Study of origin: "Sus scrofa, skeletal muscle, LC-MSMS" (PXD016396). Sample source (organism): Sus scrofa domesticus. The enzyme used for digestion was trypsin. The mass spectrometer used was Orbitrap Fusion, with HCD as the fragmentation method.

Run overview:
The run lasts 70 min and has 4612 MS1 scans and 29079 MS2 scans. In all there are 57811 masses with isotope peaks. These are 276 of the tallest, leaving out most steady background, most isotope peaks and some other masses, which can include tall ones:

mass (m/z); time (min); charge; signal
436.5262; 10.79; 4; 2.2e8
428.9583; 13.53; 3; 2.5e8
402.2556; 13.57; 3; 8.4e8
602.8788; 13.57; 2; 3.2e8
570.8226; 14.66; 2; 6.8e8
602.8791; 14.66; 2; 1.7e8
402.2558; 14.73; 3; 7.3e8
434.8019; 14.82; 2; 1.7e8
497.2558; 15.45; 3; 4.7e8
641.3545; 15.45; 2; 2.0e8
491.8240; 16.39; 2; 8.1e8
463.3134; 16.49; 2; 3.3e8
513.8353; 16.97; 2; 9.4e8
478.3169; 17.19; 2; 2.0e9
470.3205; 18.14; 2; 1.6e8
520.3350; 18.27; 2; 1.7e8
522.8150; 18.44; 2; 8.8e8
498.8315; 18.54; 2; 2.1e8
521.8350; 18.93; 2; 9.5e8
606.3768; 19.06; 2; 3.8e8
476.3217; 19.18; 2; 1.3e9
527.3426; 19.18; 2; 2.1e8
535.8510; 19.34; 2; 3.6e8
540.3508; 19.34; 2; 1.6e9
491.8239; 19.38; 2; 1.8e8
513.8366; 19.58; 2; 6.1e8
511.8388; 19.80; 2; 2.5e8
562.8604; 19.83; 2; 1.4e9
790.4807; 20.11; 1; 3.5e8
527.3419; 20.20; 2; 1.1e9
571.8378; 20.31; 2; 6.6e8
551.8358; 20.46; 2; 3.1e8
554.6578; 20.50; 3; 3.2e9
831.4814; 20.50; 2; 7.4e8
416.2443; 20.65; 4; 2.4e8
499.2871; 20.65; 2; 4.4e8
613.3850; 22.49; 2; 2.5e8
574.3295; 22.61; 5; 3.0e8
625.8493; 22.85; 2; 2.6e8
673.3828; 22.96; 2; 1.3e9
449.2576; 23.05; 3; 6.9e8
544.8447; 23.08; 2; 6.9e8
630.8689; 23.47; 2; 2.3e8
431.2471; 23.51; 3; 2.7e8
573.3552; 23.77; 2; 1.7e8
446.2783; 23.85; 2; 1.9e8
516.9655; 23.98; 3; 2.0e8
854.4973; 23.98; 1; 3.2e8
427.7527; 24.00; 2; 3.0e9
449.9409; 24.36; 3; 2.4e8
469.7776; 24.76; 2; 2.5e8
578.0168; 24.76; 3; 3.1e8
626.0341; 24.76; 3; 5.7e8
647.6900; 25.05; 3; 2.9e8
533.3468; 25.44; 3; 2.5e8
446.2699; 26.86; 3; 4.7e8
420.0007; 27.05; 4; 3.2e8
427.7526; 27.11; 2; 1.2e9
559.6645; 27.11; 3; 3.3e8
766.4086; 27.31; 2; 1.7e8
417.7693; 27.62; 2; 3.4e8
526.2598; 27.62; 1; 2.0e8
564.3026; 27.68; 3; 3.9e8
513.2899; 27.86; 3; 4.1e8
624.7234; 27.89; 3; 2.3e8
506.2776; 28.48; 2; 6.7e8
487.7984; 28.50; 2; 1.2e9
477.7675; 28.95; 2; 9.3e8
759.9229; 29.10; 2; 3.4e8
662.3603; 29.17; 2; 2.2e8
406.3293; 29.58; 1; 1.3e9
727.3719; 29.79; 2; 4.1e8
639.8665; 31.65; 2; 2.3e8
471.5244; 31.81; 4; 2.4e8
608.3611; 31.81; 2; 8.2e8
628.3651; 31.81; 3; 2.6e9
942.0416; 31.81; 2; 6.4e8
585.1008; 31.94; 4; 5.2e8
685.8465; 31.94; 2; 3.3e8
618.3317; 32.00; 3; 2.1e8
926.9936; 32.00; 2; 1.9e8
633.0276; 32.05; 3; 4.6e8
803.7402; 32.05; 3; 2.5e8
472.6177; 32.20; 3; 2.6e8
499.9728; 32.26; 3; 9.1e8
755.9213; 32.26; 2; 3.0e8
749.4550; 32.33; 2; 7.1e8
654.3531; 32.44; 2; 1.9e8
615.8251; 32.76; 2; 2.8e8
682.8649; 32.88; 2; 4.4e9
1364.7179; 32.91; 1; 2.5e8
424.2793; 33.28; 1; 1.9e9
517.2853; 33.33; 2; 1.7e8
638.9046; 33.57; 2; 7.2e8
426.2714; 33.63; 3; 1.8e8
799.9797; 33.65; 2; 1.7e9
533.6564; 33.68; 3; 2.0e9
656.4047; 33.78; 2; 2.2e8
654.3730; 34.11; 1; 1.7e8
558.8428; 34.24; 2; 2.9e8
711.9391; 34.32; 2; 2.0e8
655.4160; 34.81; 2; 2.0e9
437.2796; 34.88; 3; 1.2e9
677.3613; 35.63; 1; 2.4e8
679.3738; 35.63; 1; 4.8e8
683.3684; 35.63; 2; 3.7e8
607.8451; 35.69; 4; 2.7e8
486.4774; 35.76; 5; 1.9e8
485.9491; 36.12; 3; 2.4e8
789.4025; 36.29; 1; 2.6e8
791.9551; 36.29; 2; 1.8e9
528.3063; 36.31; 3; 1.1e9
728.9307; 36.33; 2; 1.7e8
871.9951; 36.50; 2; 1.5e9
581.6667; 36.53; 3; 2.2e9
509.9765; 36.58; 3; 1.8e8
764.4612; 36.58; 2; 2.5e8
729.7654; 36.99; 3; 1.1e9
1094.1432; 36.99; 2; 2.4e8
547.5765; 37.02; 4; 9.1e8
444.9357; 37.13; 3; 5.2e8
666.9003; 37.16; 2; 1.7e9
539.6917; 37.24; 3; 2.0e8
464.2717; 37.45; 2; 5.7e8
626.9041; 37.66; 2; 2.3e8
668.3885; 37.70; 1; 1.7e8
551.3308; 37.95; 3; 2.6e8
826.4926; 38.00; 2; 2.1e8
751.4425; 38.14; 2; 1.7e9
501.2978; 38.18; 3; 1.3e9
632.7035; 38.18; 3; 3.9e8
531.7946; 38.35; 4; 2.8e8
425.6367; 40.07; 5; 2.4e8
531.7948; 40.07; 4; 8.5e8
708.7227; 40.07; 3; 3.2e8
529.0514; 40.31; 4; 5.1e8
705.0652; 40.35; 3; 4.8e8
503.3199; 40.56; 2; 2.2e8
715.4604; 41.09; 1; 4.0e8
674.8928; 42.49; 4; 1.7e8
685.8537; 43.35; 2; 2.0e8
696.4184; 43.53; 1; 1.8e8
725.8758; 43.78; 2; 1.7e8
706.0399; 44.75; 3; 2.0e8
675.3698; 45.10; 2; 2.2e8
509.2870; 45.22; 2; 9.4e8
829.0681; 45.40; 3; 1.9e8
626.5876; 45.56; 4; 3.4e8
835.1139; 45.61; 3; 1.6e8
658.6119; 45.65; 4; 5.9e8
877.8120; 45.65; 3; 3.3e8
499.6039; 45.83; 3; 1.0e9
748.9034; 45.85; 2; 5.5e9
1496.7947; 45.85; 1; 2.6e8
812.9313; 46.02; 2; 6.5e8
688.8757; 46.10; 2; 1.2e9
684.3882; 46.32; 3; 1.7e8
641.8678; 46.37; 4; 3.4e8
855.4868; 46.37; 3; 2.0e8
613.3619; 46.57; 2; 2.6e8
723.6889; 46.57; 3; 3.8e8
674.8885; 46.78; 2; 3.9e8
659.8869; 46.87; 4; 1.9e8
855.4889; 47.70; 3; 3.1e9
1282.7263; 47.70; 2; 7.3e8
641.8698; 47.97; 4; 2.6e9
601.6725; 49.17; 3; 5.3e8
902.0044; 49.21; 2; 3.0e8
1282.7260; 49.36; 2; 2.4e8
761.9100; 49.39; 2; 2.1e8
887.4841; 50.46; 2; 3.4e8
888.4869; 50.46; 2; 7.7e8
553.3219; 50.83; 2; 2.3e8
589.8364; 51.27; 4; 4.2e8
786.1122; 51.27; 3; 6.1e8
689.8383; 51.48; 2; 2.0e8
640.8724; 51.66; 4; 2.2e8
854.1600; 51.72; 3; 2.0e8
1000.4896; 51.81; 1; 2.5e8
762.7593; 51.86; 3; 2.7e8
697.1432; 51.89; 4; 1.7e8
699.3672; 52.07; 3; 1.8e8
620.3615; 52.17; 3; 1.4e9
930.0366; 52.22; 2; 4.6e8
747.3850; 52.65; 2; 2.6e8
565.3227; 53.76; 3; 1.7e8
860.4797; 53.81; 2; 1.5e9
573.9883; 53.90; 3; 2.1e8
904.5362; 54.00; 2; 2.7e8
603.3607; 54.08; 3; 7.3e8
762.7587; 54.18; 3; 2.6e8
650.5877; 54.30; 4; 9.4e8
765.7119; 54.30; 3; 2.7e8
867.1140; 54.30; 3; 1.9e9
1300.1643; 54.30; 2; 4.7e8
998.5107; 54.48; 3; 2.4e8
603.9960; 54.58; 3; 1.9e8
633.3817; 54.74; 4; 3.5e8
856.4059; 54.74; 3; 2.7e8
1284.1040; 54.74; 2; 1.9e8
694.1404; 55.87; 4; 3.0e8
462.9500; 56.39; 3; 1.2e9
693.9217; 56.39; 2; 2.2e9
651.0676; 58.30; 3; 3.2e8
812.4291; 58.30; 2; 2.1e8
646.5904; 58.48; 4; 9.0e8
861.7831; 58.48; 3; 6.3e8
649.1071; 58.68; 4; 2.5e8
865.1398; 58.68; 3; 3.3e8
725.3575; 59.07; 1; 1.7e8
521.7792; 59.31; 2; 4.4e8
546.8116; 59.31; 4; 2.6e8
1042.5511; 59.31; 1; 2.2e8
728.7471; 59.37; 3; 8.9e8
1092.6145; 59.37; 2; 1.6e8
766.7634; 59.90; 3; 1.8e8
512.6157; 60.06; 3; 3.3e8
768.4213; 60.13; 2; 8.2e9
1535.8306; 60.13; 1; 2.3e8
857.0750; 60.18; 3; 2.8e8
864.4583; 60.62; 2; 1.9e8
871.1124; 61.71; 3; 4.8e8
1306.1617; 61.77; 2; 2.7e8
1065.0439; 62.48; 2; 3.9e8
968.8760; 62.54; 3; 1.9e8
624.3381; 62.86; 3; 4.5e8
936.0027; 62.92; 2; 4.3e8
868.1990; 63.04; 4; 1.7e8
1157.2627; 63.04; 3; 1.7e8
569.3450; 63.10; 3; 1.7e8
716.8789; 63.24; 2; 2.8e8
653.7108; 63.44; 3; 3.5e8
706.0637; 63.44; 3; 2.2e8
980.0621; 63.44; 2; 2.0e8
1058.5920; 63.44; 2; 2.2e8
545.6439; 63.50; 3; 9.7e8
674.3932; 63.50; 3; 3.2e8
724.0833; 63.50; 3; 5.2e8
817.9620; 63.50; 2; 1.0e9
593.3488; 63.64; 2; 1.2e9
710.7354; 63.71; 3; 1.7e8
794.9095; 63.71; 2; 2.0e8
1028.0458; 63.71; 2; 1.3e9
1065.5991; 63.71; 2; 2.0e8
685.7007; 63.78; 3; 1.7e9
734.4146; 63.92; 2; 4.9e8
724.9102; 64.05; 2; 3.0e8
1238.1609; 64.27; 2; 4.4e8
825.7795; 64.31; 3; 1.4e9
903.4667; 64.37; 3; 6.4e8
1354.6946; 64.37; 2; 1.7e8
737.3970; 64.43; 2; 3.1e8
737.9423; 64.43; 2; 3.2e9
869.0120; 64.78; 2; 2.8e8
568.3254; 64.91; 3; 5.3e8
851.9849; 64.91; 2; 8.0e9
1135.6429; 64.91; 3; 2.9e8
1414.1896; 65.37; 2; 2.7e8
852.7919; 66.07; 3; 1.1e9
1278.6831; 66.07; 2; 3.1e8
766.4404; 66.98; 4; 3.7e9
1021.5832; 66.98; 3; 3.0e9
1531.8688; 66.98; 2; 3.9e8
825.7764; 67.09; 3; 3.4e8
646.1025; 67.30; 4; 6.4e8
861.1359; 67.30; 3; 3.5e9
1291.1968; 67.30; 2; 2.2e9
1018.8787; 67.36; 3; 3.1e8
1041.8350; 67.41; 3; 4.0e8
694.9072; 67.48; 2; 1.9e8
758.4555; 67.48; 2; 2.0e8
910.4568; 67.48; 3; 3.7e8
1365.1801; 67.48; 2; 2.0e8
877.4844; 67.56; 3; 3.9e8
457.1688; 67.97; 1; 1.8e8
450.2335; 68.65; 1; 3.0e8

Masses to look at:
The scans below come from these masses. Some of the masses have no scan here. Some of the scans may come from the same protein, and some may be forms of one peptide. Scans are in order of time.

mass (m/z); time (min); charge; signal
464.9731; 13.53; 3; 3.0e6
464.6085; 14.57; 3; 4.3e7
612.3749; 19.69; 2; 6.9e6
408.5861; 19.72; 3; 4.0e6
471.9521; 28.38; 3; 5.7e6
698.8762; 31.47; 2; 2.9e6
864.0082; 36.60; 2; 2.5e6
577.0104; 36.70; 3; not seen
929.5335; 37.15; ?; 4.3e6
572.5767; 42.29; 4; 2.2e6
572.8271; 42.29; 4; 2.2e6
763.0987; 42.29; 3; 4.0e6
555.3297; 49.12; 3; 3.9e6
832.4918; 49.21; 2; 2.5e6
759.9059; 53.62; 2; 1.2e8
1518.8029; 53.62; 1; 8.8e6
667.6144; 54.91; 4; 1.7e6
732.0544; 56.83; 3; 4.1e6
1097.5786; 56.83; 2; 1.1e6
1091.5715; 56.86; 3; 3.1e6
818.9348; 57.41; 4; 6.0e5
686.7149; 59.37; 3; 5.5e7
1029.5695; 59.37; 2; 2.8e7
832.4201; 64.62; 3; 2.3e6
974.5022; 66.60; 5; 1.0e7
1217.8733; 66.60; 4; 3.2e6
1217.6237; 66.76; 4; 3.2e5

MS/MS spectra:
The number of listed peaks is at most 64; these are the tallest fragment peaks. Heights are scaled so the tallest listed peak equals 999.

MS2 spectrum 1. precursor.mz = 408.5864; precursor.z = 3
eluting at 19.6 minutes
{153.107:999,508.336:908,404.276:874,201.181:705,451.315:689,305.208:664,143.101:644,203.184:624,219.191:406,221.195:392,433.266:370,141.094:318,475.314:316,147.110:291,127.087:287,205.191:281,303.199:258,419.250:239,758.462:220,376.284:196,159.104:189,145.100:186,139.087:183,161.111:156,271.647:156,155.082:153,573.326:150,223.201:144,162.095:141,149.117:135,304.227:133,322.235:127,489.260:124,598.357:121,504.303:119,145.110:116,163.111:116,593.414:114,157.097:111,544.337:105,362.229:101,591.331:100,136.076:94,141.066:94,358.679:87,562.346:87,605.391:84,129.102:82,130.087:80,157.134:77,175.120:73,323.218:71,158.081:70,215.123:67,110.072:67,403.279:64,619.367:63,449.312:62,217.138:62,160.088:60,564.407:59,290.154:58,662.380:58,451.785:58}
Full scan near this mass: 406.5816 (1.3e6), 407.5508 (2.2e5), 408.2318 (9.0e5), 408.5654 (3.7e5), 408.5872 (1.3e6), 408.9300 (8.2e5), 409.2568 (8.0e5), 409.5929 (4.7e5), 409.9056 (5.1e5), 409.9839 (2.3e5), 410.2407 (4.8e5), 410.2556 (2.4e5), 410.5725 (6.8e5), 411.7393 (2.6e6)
Top hit: [+304.2054]-VASGPGK[+304.2054] (99%)
Protein: Junctional sarcoplasmic reticulum protein 1 (A0A8D0IZW3)
Annotated peaks: 303.20 = y3^2; 305.21 = cleaved tag; 376.28 = a1; 404.28 = b1; 451.32 = y1; 475.31 = b2; 508.34 = y2; 544.34 = b3-18; 562.35 = b3; 605.39 = y3; 619.37 = b4

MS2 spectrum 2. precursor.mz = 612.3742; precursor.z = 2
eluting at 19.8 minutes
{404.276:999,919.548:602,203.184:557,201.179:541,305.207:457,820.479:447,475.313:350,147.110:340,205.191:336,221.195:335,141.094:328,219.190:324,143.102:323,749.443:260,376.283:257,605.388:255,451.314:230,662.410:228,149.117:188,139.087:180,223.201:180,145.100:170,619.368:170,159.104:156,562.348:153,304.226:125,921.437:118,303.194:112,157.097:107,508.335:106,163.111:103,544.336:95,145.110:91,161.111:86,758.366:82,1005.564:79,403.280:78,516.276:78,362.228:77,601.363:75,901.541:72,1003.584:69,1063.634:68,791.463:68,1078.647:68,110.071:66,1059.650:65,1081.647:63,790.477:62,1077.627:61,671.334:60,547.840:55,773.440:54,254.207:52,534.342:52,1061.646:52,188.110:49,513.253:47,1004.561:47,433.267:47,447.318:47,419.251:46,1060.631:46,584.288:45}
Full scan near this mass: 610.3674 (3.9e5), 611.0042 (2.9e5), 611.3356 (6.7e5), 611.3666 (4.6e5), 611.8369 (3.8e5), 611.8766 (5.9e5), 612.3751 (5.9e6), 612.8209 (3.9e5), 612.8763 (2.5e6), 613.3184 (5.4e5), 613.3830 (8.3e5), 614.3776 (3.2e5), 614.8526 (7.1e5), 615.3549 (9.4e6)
Same neutral mass as scan 1, at another charge and at about the same time. Shared peaks include that scan's b1, b2, b3, b4, y1, y2 and y3.
Top hit: [+304.2054]-VASGPGK[+304.2054] (90%)
Protein: Junctional sarcoplasmic reticulum protein 1 (A0A8D0IZW3)
Annotated peaks: 376.28 = a1; 404.28 = b1; 447.32 = a2; 451.31 = y1; 475.31 = b2; 508.34 = y2; 544.34 = b3-18; 562.35 = b3; 601.36 = b4-18; 605.39 = y3; 619.37 = b4; 662.41 = y4; 749.44 = y5; 773.44 = b6; 820.48 = y6

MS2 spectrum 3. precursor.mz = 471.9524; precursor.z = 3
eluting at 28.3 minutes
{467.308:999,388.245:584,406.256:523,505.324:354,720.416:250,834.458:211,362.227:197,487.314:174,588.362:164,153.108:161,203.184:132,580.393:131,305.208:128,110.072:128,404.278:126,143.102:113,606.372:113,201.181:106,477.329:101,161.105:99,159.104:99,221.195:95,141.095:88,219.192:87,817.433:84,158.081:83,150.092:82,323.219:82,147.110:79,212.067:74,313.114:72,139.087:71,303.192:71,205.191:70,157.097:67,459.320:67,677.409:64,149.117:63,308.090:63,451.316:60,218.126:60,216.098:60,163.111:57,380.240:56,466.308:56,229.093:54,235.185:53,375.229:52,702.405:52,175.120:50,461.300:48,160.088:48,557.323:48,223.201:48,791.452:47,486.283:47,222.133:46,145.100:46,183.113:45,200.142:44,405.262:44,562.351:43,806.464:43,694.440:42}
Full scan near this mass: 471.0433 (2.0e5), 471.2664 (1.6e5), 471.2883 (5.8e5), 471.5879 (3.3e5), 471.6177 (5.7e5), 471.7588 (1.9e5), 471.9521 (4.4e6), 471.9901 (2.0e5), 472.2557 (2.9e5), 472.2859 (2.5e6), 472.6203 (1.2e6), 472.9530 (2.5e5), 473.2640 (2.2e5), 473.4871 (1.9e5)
Top hit: not identified

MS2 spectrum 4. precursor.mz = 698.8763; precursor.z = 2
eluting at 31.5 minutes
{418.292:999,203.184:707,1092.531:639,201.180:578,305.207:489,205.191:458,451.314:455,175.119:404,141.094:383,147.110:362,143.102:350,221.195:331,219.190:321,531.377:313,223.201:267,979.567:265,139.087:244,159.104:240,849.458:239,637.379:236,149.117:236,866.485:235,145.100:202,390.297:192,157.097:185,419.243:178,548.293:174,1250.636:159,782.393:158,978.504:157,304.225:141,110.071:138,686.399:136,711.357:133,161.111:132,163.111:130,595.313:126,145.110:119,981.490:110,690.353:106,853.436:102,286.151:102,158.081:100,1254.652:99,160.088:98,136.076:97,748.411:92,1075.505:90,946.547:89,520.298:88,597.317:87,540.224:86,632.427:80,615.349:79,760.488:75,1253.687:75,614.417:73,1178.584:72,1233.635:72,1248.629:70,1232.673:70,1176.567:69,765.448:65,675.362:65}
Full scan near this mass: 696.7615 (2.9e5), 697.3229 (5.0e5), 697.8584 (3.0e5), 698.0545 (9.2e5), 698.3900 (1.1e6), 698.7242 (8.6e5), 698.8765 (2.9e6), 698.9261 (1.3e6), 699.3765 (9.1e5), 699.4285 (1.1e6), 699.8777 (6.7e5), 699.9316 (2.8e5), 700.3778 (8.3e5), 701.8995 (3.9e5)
Top hit: [+304.2054]-NEYAAQLQR (99%)
Protein: Thyroid hormone receptor interactor 10 (TRIP10, A0A8D1V388)
Annotated peaks: 136.08 = imm(Y); 175.12 = y1; 286.15 = y2-17; 520.30 = a2; 548.29 = b2; 615.35 = y5; 686.40 = y6; 690.35 = parent-17^2; 711.36 = b3; 782.39 = b4; 849.46 = y7; 853.44 = b5; 978.50 = y8; 981.49 = b6

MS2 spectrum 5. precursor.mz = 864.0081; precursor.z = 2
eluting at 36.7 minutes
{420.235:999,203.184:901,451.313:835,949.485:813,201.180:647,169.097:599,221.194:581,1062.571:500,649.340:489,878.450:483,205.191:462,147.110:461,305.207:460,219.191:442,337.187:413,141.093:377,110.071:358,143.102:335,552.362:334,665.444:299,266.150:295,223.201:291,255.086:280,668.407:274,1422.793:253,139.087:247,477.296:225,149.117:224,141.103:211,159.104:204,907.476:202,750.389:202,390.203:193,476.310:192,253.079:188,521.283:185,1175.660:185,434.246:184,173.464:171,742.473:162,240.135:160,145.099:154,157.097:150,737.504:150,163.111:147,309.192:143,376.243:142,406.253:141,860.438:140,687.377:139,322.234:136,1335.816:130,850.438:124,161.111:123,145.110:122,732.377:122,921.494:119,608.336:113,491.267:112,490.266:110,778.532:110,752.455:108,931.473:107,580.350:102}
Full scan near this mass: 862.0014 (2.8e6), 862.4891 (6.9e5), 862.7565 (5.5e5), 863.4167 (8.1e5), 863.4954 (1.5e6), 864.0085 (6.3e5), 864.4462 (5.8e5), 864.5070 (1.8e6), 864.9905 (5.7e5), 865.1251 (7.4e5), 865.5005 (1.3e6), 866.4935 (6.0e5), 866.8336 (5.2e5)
Top hit: [+304.2054]-DTQTQAILTK[+304.2054] (99%)
Protein: COP9 signalosome complex subunit 1 (GPS1, A0A0B8RSV6)
Annotated peaks: 420.24 = b1; 451.31 = y1; 521.28 = b2; 552.36 = y2; 649.34 = b3; 665.44 = y3; 732.38 = b4-18; 750.39 = b4; 778.53 = y4; 860.44 = b5-18; 878.45 = b5; 921.49 = a6; 931.47 = b6-18; 949.49 = b6; 1062.57 = b7; 1175.66 = b8

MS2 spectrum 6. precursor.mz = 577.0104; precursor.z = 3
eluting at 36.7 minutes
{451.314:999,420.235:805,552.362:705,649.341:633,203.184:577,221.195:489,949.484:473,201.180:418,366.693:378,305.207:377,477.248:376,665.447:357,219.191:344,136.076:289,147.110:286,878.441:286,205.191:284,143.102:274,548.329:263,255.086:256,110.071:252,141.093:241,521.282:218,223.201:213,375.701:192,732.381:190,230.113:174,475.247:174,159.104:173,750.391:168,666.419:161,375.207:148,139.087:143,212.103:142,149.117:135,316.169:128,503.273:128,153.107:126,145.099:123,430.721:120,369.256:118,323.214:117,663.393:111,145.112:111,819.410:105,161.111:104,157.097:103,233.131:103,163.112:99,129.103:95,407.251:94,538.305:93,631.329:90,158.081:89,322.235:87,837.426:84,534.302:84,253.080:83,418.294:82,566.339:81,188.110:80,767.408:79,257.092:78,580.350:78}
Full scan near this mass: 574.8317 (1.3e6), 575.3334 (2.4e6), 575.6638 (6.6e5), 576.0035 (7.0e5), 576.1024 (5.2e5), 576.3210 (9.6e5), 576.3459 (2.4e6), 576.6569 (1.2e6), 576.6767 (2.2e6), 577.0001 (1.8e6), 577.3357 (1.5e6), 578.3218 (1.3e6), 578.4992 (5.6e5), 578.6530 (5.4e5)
Top hit: [+304.2054]-DTQTQAILTK[+304.2054] at M+2 (99%)
Protein: COP9 signalosome complex subunit 1 (GPS1, A0A0B8RSV6)
Annotated peaks: 420.24 = b1; 451.31 = y1; 503.27 = b2-18; 521.28 = b2; 552.36 = y2; 631.33 = b3-18; 649.34 = b3; 665.45 = y3; 732.38 = b4-18; 750.39 = b4; 878.44 = b5; 949.48 = b6

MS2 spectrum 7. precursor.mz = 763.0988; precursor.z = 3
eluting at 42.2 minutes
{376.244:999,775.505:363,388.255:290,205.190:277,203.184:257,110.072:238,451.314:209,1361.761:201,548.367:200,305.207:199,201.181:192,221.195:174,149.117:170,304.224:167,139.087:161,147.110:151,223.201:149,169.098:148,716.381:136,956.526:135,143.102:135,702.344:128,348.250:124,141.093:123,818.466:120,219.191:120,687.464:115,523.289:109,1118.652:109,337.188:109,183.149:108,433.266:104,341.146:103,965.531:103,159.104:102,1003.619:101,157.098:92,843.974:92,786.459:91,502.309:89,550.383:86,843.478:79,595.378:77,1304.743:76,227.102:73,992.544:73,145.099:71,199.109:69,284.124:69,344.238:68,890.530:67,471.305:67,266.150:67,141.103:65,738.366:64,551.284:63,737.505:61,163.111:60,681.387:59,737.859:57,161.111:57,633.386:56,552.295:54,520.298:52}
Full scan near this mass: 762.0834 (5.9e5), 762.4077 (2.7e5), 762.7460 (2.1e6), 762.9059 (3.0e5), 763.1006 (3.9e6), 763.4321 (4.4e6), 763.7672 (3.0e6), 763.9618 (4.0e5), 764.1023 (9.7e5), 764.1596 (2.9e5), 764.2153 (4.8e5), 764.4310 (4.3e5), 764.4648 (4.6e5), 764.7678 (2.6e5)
Top hit: [+304.2054]-APEGGPIGSVDLDARPK[+304.2054] (99%)
Protein: Junctional sarcoplasmic reticulum protein 1 (A0A8D0IZW3)
Annotated peaks: 284.12 = internal PEG; 341.15 = internal PEGG; 348.25 = a1; 376.24 = b1; 388.26 = y4^2; 451.31 = y1; 502.31 = y6^2; 548.37 = y2; 681.39 = y10^2; 716.38 = b5; 775.51 = y4; 786.46 = y12^2; 843.48 = y14^2; 843.97 = y14^2 isotope; 890.53 = y5; 956.53 = y16^2; 965.53 = b8-18; 1003.62 = y6; 1118.65 = y7; 1304.74 = y9; 1361.76 = y10

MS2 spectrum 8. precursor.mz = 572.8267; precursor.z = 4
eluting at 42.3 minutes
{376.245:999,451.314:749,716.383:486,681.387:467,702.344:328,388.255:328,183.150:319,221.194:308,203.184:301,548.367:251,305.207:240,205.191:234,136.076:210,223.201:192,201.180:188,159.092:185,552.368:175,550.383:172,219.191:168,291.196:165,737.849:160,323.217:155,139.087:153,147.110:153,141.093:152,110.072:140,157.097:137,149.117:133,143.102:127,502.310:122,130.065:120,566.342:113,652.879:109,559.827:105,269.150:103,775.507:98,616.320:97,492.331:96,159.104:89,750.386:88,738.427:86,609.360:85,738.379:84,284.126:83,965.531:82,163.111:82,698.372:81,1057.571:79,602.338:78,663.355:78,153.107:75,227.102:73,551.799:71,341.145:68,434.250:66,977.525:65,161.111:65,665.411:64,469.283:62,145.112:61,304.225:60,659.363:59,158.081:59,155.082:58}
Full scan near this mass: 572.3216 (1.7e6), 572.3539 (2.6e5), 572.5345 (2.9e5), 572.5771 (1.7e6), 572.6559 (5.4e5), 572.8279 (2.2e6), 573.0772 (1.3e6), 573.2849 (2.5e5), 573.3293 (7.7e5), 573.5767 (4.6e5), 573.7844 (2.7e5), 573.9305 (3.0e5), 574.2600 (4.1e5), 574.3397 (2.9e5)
Top hit: [+304.2054]-APEGGPIGSVDLDARPK[+304.2054] at M+1 (99%)
Protein: Junctional sarcoplasmic reticulum protein 1 (A0A8D0IZW3)
Annotated peaks: 341.15 = internal PEGG; 376.25 = b1; 388.26 = y4^2; 451.31 = y1; 502.31 = y6^2; 548.37 = y2; 559.83 = y7^2; 602.34 = b3; 609.36 = y8^2; 652.88 = y9^2; 659.36 = b4; 681.39 = y10^2; 698.37 = b5-18; 716.38 = b5; 775.51 = y4; 965.53 = b8-18

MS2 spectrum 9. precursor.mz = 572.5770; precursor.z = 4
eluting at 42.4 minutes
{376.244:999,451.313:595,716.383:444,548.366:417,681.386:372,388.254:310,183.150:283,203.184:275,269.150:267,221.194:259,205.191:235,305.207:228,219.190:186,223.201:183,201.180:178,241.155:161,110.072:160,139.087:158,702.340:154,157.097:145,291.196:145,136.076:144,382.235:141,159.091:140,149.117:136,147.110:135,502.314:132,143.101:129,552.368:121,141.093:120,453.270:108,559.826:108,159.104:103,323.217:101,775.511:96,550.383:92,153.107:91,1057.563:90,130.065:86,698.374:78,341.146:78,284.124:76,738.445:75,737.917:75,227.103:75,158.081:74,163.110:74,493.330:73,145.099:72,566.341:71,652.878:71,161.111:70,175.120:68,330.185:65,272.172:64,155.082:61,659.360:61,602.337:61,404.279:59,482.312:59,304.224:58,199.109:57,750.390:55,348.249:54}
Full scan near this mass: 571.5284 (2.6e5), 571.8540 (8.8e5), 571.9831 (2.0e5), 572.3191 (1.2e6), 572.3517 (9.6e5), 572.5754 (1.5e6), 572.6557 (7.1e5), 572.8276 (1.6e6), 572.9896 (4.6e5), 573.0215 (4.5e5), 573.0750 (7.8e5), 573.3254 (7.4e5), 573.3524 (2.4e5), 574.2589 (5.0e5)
Same neutral mass as scan 7, at another charge and at about the same time. Shared peaks include scan 7's b1, b5, y1, y2, y4, y4^2, y6^2 and y10^2.
Top hit: [+304.2054]-APEGGPIGSVDLDARPK[+304.2054] (99%)
Protein: Junctional sarcoplasmic reticulum protein 1 (A0A8D0IZW3)
Annotated peaks: 284.12 = internal PEG; 348.25 = a1; 376.24 = b1; 388.25 = y4^2; 451.31 = y1; 502.31 = y6^2; 548.37 = y2; 559.83 = y7^2; 602.34 = b3; 652.88 = y9^2; 659.36 = b4; 681.39 = y10^2; 698.37 = b5-18; 716.38 = b5; 737.92 = y11^2; 775.51 = y4

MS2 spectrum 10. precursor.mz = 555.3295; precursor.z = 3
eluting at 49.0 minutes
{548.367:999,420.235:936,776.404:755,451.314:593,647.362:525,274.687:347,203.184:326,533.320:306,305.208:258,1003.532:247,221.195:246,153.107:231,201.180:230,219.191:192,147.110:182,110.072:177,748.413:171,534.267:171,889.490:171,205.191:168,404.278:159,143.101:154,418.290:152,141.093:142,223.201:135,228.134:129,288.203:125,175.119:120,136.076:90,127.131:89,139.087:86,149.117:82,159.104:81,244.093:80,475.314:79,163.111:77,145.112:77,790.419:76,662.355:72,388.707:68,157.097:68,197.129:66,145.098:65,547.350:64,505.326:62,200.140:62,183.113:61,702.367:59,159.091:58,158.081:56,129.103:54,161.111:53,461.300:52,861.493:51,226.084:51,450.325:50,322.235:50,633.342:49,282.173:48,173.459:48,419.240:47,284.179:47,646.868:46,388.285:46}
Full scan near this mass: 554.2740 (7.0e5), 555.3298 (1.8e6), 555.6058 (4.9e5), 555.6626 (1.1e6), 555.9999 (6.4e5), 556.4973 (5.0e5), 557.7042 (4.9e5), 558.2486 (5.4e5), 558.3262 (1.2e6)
Top hit: [+304.2054]-DINELNLPK[+304.2054] (99%)
Protein: NEDD8-conjugating enzyme UBC12 (UBE2M, A0A287BNE4)
Annotated peaks: 200.14 = internal IN-28; 228.13 = internal IN; 244.09 = internal NE; 274.69 = y2^2; 420.24 = b1; 451.31 = y1; 505.33 = a2; 533.32 = b2; 548.37 = y2; 647.36 = b3; 748.41 = a4; 776.40 = b4; 861.49 = a5; 889.49 = b5; 1003.53 = b6

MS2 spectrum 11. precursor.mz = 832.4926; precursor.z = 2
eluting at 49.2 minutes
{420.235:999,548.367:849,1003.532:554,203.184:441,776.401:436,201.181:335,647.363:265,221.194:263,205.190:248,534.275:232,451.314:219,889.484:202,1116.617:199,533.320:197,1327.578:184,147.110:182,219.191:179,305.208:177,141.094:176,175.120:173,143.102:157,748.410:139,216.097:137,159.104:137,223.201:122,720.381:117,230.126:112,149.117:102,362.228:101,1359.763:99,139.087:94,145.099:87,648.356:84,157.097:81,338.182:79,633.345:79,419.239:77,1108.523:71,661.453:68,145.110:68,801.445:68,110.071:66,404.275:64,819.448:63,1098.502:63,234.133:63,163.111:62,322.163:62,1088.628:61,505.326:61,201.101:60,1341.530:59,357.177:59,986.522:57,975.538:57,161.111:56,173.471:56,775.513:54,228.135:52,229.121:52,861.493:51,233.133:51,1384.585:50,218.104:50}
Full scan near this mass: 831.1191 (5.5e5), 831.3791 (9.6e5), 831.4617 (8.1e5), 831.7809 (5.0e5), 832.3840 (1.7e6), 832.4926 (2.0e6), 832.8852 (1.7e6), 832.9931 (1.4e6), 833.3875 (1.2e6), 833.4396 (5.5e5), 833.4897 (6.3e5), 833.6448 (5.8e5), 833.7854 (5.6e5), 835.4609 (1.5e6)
Same neutral mass as scan 10, in a different charge state and at about the same time. Shared peaks include scan 10's b1, b2, b3, b4, b5, b6, y1 and y2.
Top hit: [+304.2054]-DINELNLPK[+304.2054] (99%)
Protein: NEDD8-conjugating enzyme UBC12 (UBE2M, A0A287BNE4)
Annotated peaks: 357.18 = internal INE; 420.24 = b1; 451.31 = y1; 505.33 = a2; 533.32 = b2; 548.37 = y2; 647.36 = b3; 661.45 = y3; 748.41 = a4; 776.40 = b4; 861.49 = a5; 889.48 = b5; 975.54 = a6; 1003.53 = b6; 1116.62 = b7

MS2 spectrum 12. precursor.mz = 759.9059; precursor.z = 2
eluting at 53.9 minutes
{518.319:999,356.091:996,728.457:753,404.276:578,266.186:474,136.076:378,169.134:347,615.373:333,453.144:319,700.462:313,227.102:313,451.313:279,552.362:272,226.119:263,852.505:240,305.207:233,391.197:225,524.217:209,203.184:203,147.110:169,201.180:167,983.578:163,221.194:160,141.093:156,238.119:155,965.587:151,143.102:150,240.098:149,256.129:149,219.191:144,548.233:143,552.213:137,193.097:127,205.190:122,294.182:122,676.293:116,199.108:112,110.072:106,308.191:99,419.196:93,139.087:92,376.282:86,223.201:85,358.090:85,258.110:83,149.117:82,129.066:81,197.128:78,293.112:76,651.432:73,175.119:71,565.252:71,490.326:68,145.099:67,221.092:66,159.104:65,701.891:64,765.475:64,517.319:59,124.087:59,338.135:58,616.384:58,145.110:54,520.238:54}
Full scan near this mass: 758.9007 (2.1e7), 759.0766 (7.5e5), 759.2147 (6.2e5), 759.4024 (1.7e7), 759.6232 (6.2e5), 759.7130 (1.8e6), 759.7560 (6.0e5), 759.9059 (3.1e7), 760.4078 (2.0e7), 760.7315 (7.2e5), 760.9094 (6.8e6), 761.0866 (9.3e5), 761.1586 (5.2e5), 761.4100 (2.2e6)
Top hit: [+304.2054]-VNPLPTGYEQP (98%)
Protein: Cytochrome c oxidase subunit (COX6A2, A0A8D0PWV3)
Annotated peaks: 136.08 = imm(Y); 226.12 = y2-18; 227.10 = y2-17; 238.12 = internal PTG-18; 256.13 = internal PTG; 376.28 = a1; 404.28 = b1; 490.33 = a2; 518.32 = b2; 548.23 = internal PTGYE; 615.37 = b3; 676.29 = y6-18; 700.46 = a4; 728.46 = b4; 983.58 = b7

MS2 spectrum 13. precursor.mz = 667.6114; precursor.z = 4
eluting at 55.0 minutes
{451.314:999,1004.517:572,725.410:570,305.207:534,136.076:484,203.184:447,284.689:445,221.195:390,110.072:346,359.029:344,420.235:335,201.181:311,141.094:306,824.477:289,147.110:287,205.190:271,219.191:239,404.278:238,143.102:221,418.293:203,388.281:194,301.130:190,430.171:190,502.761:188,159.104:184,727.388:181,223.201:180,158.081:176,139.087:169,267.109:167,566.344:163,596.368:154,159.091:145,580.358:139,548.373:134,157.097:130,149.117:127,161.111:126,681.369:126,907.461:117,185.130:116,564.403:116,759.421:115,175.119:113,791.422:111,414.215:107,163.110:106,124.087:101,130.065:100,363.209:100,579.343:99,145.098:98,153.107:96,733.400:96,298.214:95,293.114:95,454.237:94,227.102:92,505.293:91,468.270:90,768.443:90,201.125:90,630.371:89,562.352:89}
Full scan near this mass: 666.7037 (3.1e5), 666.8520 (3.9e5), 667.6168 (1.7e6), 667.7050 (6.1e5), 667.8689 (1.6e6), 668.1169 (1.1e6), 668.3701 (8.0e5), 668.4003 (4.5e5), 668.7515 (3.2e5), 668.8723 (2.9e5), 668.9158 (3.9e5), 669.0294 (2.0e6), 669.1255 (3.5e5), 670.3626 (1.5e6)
Top hit: K[+304.2054]YEVLALLYHEPPEDDK[+304.2054] (80%) / [+304.2054]-KYEVLALLYHEPPEDDK[+304.2054] (10%)
Protein: Calsequestrin (CASQ1, A0A8D0QQ55)
Annotated peaks (first sequence): 110.07 = imm(H); 136.08 = imm(Y); 298.21 = internal LAL; 363.21 = b3^2; 414.22 = internal LYH; 430.17 = internal YHE; 451.31 = y1; 454.24 = y5^2; 502.76 = y6^2; 566.34 = y2; 579.34 = b2-17; 596.37 = b2; 681.37 = y3; 725.41 = b3; 824.48 = b4; 907.46 = y5; 1004.52 = y6

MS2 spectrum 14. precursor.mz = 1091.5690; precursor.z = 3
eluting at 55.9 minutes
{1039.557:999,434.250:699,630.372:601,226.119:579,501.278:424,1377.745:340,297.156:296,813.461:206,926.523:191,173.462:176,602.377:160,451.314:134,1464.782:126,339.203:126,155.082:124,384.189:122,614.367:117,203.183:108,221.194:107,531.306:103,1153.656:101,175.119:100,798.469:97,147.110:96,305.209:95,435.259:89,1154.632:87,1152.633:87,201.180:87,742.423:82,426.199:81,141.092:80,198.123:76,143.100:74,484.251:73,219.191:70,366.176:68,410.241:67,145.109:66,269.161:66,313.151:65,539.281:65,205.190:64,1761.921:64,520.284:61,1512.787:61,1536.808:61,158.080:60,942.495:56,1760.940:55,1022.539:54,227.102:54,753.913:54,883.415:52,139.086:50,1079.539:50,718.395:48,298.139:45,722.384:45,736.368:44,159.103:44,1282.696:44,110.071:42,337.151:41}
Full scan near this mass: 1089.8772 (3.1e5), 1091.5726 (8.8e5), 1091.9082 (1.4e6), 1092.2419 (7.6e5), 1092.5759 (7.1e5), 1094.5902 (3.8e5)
Top hit: [+304.2054]-EPVPAQLN[+0.9840]GATEPGAASPQLPEAQLPQTR (90%)
Protein: Alpha-1-syntrophin (SNTA1, A0A8D1HFF0)
Annotated peaks: 155.08 = internal PG; 175.12 = y1; 198.12 = internal PQ-28; 226.12 = internal PQ; 227.10 = internal EP; 297.16 = internal PAQ; 298.14 = internal PEA; 313.15 = internal SPQ; 339.20 = internal PQL; 384.19 = internal ASPQ; 410.24 = internal PAQL; 426.20 = internal PEAQ; 434.25 = b1; 484.25 = y4-17; 501.28 = y4; 520.28 = y9^2; 531.31 = b2; 539.28 = internal PEAQL; 602.38 = a3; 614.37 = y5; 630.37 = b3; 742.42 = y6; 798.47 = b5; 813.46 = y7; 926.52 = b6; 942.50 = y8; 1022.54 = y9-17; 1039.56 = y9; 1152.63 = y10; 1154.63 = b8; 1282.70 = b10; 1377.75 = y12; 1464.78 = y13; 1512.79 = b12; 1760.94 = y17

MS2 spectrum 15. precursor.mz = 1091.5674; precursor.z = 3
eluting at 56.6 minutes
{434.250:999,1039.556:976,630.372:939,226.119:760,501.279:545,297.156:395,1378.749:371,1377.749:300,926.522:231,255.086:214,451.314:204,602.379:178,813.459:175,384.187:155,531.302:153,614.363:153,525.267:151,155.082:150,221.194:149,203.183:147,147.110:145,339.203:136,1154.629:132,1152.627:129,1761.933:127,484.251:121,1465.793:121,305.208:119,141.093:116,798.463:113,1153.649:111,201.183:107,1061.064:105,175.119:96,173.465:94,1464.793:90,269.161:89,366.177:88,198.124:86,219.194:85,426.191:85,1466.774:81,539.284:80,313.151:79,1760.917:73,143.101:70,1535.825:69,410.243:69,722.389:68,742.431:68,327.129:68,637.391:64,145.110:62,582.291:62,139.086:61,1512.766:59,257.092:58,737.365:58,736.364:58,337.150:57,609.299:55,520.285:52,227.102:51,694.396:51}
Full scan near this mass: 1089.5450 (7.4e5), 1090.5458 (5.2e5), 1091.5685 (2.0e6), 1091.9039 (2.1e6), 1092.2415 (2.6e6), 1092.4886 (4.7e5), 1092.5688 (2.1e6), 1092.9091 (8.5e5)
The same precursor as scan 14. The peaks in common include that scan's y6, y7, y9, y9^2, y10, y12, y13 and y17.
Top hit: [+304.2054]-EPVPAQLN[+0.9840]GATEPGAASPQLPEAQLPQTR (90%)
Protein: Alpha-1-syntrophin (SNTA1, A0A8D1HFF0)
Annotated peaks: 155.08 = internal PG; 175.12 = y1; 198.12 = internal PQ-28; 226.12 = internal PQ; 227.10 = internal EP; 297.16 = internal PAQ; 313.15 = internal SPQ; 339.20 = internal PQL; 384.19 = internal ASPQ; 410.24 = internal PAQL; 434.25 = b1; 484.25 = y4-17; 501.28 = y4; 520.29 = y9^2; 525.27 = internal PAQLN[+0.9840]; 531.30 = b2; 539.28 = internal PEAQL; 582.29 = internal PAQLN[+0.9840]G; 602.38 = a3; 614.36 = y5; 630.37 = b3; 742.43 = y6; 798.46 = b5; 813.46 = y7; 926.52 = b6; 1039.56 = y9; 1152.63 = y10; 1154.63 = b8; 1377.75 = y12; 1378.75 = y12 isotope; 1464.79 = y13; 1465.79 = y13 isotope; 1512.77 = b12; 1535.83 = y14; 1760.92 = y17; 1761.93 = y17 isotope

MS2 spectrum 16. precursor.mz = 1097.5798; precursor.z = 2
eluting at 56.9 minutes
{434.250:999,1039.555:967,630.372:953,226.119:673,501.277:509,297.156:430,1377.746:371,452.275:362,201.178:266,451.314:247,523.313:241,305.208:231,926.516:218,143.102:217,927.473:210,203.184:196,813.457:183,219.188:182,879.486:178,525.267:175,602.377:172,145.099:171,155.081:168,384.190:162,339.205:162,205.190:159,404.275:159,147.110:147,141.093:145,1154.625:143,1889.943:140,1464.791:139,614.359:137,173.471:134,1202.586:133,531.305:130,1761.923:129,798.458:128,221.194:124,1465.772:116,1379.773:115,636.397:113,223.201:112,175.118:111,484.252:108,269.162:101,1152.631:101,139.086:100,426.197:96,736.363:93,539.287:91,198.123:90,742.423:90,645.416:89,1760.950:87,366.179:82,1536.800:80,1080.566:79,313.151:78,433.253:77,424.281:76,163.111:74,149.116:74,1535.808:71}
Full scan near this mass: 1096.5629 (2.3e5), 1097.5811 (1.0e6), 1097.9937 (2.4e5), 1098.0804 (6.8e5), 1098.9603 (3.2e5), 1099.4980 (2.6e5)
Relative to scan 15, the neutral mass is about 1078.54 Da lighter. The two peak together, so the shorter may have broken off the longer in the ion source. The peaks in common include that scan's y6, y7, y9, y10, y12, y13, y14 and y17.
Top hit: [+304.2054]-EPGAASPQLPEAQLPQTR (99%)
Protein: Alpha-1-syntrophin (SNTA1, A0A8D1HFF0)
Annotated peaks: 175.12 = y1; 226.12 = internal PGA; 297.16 = internal PGAA; 313.15 = internal SPQ; 384.19 = internal ASPQ; 426.20 = internal PEAQ; 434.25 = b1; 484.25 = y4-17; 501.28 = y4; 531.31 = b2; 614.36 = y5; 742.42 = y6; 813.46 = y7; 1039.56 = y9; 1152.63 = y10; 1377.75 = y12; 1464.79 = y13; 1535.81 = y14; 1536.80 = y14 isotope; 1760.95 = y17

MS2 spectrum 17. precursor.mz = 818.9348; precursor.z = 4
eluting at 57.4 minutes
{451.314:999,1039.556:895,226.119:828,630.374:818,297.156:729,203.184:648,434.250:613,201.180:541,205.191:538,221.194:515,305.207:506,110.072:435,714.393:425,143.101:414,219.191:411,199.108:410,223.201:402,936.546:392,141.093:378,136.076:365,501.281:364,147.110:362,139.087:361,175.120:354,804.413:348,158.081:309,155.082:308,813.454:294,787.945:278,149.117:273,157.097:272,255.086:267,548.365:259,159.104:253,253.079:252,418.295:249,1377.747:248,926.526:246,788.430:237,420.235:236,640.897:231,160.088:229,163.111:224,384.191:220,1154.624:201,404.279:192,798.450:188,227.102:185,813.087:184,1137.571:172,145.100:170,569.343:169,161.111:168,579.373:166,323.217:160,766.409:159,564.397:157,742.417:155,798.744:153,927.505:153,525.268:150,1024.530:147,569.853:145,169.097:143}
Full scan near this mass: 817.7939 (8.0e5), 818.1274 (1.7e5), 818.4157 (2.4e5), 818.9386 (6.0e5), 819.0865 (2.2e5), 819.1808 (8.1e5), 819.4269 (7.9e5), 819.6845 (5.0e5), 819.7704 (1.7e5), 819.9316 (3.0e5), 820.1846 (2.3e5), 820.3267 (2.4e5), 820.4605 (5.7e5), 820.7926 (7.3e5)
Top hit: [+304.2054]-EPVPAQLNGATEPGAASPQLPEAQLPQTR at M+1 (50%) / [+304.2054]-EPVPAQLN[+0.9840]GATEPGAASPQLPEAQLPQTR (35%)
Protein: Alpha-1-syntrophin (SNTA1, A0A8D1HFF0)
Annotated peaks (first sequence): 175.12 = y1; 434.25 = b1; 501.28 = y4; 630.37 = b3; 742.42 = y6; 813.45 = y7; 926.53 = b6; 1039.56 = y9; 1377.75 = y12

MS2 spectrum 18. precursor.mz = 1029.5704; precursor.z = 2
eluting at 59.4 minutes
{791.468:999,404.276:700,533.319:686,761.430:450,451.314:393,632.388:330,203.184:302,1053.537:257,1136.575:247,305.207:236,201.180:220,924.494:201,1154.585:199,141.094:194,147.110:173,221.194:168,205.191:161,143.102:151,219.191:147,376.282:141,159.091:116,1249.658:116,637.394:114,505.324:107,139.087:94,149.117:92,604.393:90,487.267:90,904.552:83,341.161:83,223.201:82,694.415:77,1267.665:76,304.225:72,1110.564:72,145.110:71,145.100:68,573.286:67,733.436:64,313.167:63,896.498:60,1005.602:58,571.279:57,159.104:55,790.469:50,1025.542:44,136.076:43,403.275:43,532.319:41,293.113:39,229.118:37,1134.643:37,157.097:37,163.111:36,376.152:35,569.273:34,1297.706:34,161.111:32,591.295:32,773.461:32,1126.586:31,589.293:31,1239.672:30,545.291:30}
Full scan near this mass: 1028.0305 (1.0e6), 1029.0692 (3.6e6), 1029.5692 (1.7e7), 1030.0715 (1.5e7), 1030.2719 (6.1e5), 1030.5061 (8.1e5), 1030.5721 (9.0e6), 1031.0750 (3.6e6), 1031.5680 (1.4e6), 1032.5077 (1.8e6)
Top hit: [+304.2054]-VEVEYETLPGWK[+304.2054] (99%)
Protein: Adenylosuccinate synthetase isozyme 1 (ADSS1, A4Z6H0)
Annotated peaks: 136.08 = imm(Y); 159.09 = imm(W); 229.12 = internal EV; 293.11 = internal EY; 341.16 = internal PGW; 376.28 = a1; 404.28 = b1; 451.31 = y1; 505.32 = a2; 533.32 = b2; 604.39 = a3; 632.39 = b3; 637.39 = y2; 694.42 = y3; 733.44 = a4; 761.43 = b4; 773.46 = y4-18; 791.47 = y4; 896.50 = a5; 904.55 = y5; 924.49 = b5; 1005.60 = y6; 1025.54 = a6; 1053.54 = b6; 1126.59 = a7; 1134.64 = y7; 1136.58 = b7-18; 1154.59 = b7; 1239.67 = a8; 1249.66 = b8-18; 1267.67 = b8; 1297.71 = y8

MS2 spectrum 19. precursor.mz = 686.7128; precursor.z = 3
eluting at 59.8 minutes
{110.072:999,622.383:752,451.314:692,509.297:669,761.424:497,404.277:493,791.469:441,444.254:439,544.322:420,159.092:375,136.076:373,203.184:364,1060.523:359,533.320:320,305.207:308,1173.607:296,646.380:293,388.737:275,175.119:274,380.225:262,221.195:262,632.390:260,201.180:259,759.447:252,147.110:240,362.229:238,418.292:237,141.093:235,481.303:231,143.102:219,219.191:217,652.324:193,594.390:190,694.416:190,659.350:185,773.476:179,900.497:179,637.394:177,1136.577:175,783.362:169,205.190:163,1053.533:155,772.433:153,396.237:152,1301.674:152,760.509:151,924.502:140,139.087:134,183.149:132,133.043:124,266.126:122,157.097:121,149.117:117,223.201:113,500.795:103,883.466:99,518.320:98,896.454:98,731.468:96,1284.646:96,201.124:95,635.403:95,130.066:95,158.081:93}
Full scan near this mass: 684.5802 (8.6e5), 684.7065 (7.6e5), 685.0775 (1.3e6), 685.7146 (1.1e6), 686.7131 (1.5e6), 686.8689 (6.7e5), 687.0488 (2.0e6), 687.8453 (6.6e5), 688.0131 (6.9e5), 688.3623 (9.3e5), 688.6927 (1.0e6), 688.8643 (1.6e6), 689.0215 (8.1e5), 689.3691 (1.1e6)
Same neutral mass as scan 18, at another charge and at about the same time. Shared peaks include that scan's b3, b4, b5, b6, y1, y2, y3 and y4.
Top hit: [+304.2054]-VEVEYETLPGWK[+304.2054] (99%)
Protein: Adenylosuccinate synthetase isozyme 1 (ADSS1, A4Z6H0)
Annotated peaks: 136.08 = imm(Y); 159.09 = imm(W); 396.24 = y4^2; 404.28 = b1; 451.31 = y1; 533.32 = b2; 632.39 = b3; 637.39 = y2; 694.42 = y3; 761.42 = b4; 791.47 = y4; 924.50 = b5; 1053.53 = b6; 1136.58 = b7-18

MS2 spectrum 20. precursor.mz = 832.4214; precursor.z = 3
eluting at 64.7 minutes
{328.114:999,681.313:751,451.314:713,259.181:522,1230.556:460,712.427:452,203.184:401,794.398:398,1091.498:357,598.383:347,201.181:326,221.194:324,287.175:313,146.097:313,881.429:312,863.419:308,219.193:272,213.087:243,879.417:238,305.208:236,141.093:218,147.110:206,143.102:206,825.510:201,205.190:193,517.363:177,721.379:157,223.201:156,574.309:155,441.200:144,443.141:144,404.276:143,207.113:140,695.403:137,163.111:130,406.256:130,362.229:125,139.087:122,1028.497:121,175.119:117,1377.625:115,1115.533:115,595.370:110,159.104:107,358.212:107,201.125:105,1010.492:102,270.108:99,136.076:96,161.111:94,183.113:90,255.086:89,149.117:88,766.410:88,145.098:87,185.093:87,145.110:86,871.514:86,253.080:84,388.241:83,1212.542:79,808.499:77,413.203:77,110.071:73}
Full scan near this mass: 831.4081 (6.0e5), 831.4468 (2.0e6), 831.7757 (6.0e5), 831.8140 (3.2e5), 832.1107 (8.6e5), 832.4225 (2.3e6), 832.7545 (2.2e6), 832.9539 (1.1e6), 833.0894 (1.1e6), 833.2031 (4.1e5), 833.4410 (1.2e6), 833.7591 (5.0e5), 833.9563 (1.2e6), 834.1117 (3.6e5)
Top hit: [+304.2054]-TC[+57.0215]DISFSDPDDLLNFK[+304.2054] (99%)
Protein: NEDD8-conjugating enzyme UBC12 (UBE2M, A0A287BNE4)
Annotated peaks: 328.11 = internal DPD; 406.26 = b1; 443.14 = internal DPDD; 451.31 = y1; 598.38 = y2; 681.31 = b3; 695.40 = y3-17; 712.43 = y3; 794.40 = b4; 825.51 = y4; 863.42 = b5-18; 881.43 = b5; 1010.49 = b6-18; 1028.50 = b6; 1115.53 = b7; 1212.54 = b8-18; 1230.56 = b8

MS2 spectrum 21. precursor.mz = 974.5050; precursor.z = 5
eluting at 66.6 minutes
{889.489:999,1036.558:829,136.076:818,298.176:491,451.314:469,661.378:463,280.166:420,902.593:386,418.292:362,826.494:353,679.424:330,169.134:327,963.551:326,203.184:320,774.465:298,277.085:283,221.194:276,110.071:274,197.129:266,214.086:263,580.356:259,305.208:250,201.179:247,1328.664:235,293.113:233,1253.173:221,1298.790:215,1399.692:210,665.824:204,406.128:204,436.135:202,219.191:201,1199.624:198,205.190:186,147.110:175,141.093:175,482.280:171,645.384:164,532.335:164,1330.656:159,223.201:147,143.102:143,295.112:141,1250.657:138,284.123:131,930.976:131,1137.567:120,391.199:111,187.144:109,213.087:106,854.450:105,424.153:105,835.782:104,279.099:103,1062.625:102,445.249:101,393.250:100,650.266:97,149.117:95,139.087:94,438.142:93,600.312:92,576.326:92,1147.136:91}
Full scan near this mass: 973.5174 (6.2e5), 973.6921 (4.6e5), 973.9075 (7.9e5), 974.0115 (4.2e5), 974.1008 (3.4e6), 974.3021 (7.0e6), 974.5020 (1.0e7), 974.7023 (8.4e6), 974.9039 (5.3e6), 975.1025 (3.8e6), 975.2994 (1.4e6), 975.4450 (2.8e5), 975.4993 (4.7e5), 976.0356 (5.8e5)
Top hit: [+304.2054]-LNEIDFYEAFM[+15.9949]EEPVTIPDK[+304.2054]PNSEEEIVHFVEK[+304.2054] at M+2 (65%) / [+304.2054]-LNEIDFYEAFMEEP[+15.9949]VTIPDK[+304.2054]PNSEEEIVHFVEK[+304.2054] at M+2 (25%)
Protein: Calsequestrin (CASQ1, A0A8D0QQ55)
Annotated peaks (first sequence): 110.07 = imm(H); 136.08 = imm(Y); 169.13 = internal PV-28; 197.13 = internal PV; 213.09 = internal PD; 277.09 = internal M[+15.9949]E; 280.17 = internal PVT-18; 293.11 = internal YE; 295.11 = internal FM[+15.9949]; 298.18 = internal PVT; 406.13 = internal M[+15.9949]EE; 418.29 = b1; 424.15 = internal FM[+15.9949]E; 451.31 = y1; 482.28 = y5^2; 532.34 = b2; 580.36 = y2; 645.38 = internal PDK[+304.2054]; 661.38 = b3; 679.42 = y3; 774.47 = b4; 826.49 = y4; 835.78 = y16^3; 889.49 = b5; 930.98 = y13^2; 963.55 = y5; 1036.56 = b6; 1062.63 = y6; 1147.14 = y14^2; 1199.62 = b7; 1253.17 = y16^2; 1328.66 = b8; 1399.69 = b9

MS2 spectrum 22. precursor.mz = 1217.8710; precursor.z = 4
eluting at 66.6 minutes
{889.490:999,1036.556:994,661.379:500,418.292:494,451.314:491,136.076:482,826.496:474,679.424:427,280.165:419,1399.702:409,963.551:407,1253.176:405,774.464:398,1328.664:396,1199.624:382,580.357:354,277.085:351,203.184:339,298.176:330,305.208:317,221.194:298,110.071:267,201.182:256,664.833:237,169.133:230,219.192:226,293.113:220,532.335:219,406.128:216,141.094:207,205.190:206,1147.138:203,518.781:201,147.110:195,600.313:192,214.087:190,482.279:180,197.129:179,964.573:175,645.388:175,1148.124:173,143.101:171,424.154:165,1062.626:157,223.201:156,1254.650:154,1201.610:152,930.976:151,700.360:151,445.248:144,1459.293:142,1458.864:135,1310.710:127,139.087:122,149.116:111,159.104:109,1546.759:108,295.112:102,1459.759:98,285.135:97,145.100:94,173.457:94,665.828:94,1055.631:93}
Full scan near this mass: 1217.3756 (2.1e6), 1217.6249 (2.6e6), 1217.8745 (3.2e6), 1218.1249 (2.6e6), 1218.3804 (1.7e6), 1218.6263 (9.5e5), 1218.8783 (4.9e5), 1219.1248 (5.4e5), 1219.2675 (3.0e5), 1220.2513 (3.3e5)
Top hit: [+304.2054]-LNEIDFYEAFM[+15.9949]EEPVTIPDK[+304.2054]PNSEEEIVHFVEK[+304.2054] at M+2 (55%) / [+304.2054]-LNEIDFYEAFMEEP[+15.9949]VTIPDK[+304.2054]PNSEEEIVHFVEK[+304.2054] at M+2 (40%)
Protein: Calsequestrin (CASQ1, A0A8D0QQ55)
Annotated peaks (first sequence): 110.07 = imm(H); 136.08 = imm(Y); 169.13 = internal PV-28; 197.13 = internal PV; 277.09 = internal M[+15.9949]E; 280.17 = internal PVT-18; 285.14 = internal HF; 293.11 = internal YE; 295.11 = internal FM[+15.9949]; 298.18 = internal PVT; 406.13 = internal M[+15.9949]EE; 418.29 = b1; 424.15 = internal FM[+15.9949]E; 451.31 = y1; 482.28 = y5^2; 532.34 = b2; 580.36 = y2; 645.39 = internal PDK[+304.2054]; 661.38 = b3; 679.42 = y3; 774.46 = b4; 826.50 = y4; 889.49 = b5; 930.98 = y13^2; 963.55 = y5; 1036.56 = b6; 1062.63 = y6; 1147.14 = y14^2; 1199.62 = b7; 1253.18 = y16^2; 1328.66 = b8; 1399.70 = b9; 1546.76 = b10

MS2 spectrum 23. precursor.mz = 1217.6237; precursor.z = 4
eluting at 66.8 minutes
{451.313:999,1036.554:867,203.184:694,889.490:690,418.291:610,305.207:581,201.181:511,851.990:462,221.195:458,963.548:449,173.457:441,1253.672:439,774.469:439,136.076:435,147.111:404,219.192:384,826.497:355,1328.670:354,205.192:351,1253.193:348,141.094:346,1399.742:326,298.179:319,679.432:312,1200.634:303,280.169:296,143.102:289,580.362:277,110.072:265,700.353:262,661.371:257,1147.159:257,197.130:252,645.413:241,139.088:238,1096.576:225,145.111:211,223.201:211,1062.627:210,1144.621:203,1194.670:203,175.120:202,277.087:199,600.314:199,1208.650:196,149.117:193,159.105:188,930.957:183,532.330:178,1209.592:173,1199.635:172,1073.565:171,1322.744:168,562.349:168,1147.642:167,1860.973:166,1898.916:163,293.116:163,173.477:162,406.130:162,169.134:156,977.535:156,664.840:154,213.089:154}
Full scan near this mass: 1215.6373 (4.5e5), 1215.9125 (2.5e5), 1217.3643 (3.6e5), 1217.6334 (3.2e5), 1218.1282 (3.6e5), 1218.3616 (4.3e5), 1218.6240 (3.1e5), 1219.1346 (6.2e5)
Top hit: [+304.2054]-LNEIDFYEAFM[+15.9949]EEPVTIPDK[+304.2054]PNSEEEIVHFVEK[+304.2054] at M+1 (60%) / [+304.2054]-LNEIDFYEAFMEEP[+15.9949]VTIPDK[+304.2054]PNSEEEIVHFVEK[+304.2054] at M+1 (20%) / [+304.2054]-LNEIDFYEAFM[+15.9949]EEPVTIPDK[+304.2054]PN[+0.9840]SEEEIVHFVEK[+304.2054] (10%) / [+304.2054]-LNEIDFYEAFMEEPVTIP[+15.9949]DK[+304.2054]PNSEEEIVHFVEK[+304.2054] at M+1 (5%)
Protein: Calsequestrin (CASQ1, A0A8D0QQ55)
Annotated peaks (first sequence): 110.07 = imm(H); 136.08 = imm(Y); 280.17 = internal PVT-18; 298.18 = internal PVT; 406.13 = internal M[+15.9949]EE; 418.29 = b1; 451.31 = y1; 532.33 = b2; 562.35 = y2-18; 580.36 = y2; 661.37 = b3; 679.43 = y3; 774.47 = b4; 826.50 = y4; 889.49 = b5; 963.55 = y5; 1036.55 = b6; 1062.63 = y6; 1147.16 = y14^2; 1199.64 = b7; 1200.63 = b7 isotope; 1253.19 = y16^2; 1328.67 = b8; 1860.97 = y13

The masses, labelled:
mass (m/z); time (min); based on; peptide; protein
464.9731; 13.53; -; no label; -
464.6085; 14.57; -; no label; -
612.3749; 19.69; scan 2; [+304.2054]-VASGPGK[+304.2054]; Junctional sarcoplasmic reticulum protein 1 (A0A8D0IZW3)
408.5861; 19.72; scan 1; [+304.2054]-VASGPGK[+304.2054]; Junctional sarcoplasmic reticulum protein 1 (A0A8D0IZW3)
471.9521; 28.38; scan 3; no label; -
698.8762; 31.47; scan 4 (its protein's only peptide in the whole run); [+304.2054]-NEYAAQLQR; TRIP10 (rests on one peptide)
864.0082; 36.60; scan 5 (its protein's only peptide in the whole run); [+304.2054]-DTQTQAILTK[+304.2054]; GPS1 (rests on one peptide)
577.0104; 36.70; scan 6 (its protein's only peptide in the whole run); [+304.2054]-DTQTQAILTK[+304.2054] at M+2; GPS1 (rests on one peptide)
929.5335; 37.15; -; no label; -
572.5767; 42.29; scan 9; [+304.2054]-APEGGPIGSVDLDARPK[+304.2054]; Junctional sarcoplasmic reticulum protein 1 (A0A8D0IZW3)
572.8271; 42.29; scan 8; [+304.2054]-APEGGPIGSVDLDARPK[+304.2054] at M+1; Junctional sarcoplasmic reticulum protein 1 (A0A8D0IZW3)
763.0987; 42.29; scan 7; [+304.2054]-APEGGPIGSVDLDARPK[+304.2054]; Junctional sarcoplasmic reticulum protein 1 (A0A8D0IZW3)
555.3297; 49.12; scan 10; [+304.2054]-DINELNLPK[+304.2054]; UBE2M
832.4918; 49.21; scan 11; [+304.2054]-DINELNLPK[+304.2054]; UBE2M
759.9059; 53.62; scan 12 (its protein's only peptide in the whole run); [+304.2054]-VNPLPTGYEQP; COX6A2 (rests on one peptide)
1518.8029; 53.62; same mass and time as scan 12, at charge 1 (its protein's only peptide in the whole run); [+304.2054]-VNPLPTGYEQP; COX6A2 (rests on one peptide)
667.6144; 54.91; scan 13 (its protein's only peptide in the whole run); K[+304.2054]YEVLALLYHEPPEDDK[+304.2054] (site uncertain); CASQ1 (rests on one peptide)
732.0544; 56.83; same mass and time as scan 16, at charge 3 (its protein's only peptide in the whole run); [+304.2054]-EPGAASPQLPEAQLPQTR; SNTA1 (rests on one peptide)
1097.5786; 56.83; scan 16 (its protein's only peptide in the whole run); [+304.2054]-EPGAASPQLPEAQLPQTR; SNTA1 (rests on one peptide)
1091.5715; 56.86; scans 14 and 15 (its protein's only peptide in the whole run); [+304.2054]-EPVPAQLN[+0.9840]GATEPGAASPQLPEAQLPQTR; SNTA1 (rests on one peptide)
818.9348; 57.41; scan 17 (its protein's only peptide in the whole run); [+304.2054]-EPVPAQLNGATEPGAASPQLPEAQLPQTR at M+1 (uncertain); SNTA1 (rests on one peptide)
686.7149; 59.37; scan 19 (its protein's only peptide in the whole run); [+304.2054]-VEVEYETLPGWK[+304.2054]; ADSS1 (rests on one peptide)
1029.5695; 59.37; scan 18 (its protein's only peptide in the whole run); [+304.2054]-VEVEYETLPGWK[+304.2054]; ADSS1 (rests on one peptide)
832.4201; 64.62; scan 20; [+304.2054]-TC[+57.0215]DISFSDPDDLLNFK[+304.2054]; UBE2M
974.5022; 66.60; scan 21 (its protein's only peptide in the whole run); [+304.2054]-LNEIDFYEAFM[+15.9949]EEPVTIPDK[+304.2054]PNSEEEIVHFVEK[+304.2054] at M+2 (site uncertain); CASQ1 (rests on one peptide)
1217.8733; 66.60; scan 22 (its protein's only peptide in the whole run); [+304.2054]-LNEIDFYEAFM[+15.9949]EEPVTIPDK[+304.2054]PNSEEEIVHFVEK[+304.2054] at M+2 (site uncertain); CASQ1 (rests on one peptide)
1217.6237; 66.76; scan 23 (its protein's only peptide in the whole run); [+304.2054]-LNEIDFYEAFM[+15.9949]EEPVTIPDK[+304.2054]PNSEEEIVHFVEK[+304.2054] at M+1 (modification uncertain); CASQ1 (rests on one peptide)

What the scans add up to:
- Scans 1, 2, 7, 8 and 9: 2 peptides of Junctional sarcoplasmic reticulum protein 1 (A0A8D0IZW3). These scans cover residues 58-74 and 84-90 of its 338 residues.
- Scans 10, 11 and 20: 2 peptides of NEDD8-conjugating enzyme UBC12 (UBE2M, A0A287BNE4). These scans cover residues 110-134 of its 256 residues.
- Scans 13, 21, 22 and 23: 2 peptides of Calsequestrin (CASQ1, A0A8D0QQ55). These scans cover residues 63-79 and 226-258 of its 463 residues.
- Scans 14, 15, 16 and 17: 2 peptides of Alpha-1-syntrophin (SNTA1, A0A8D1HFF0). These scans cover residues 58-86 of its 1071 residues.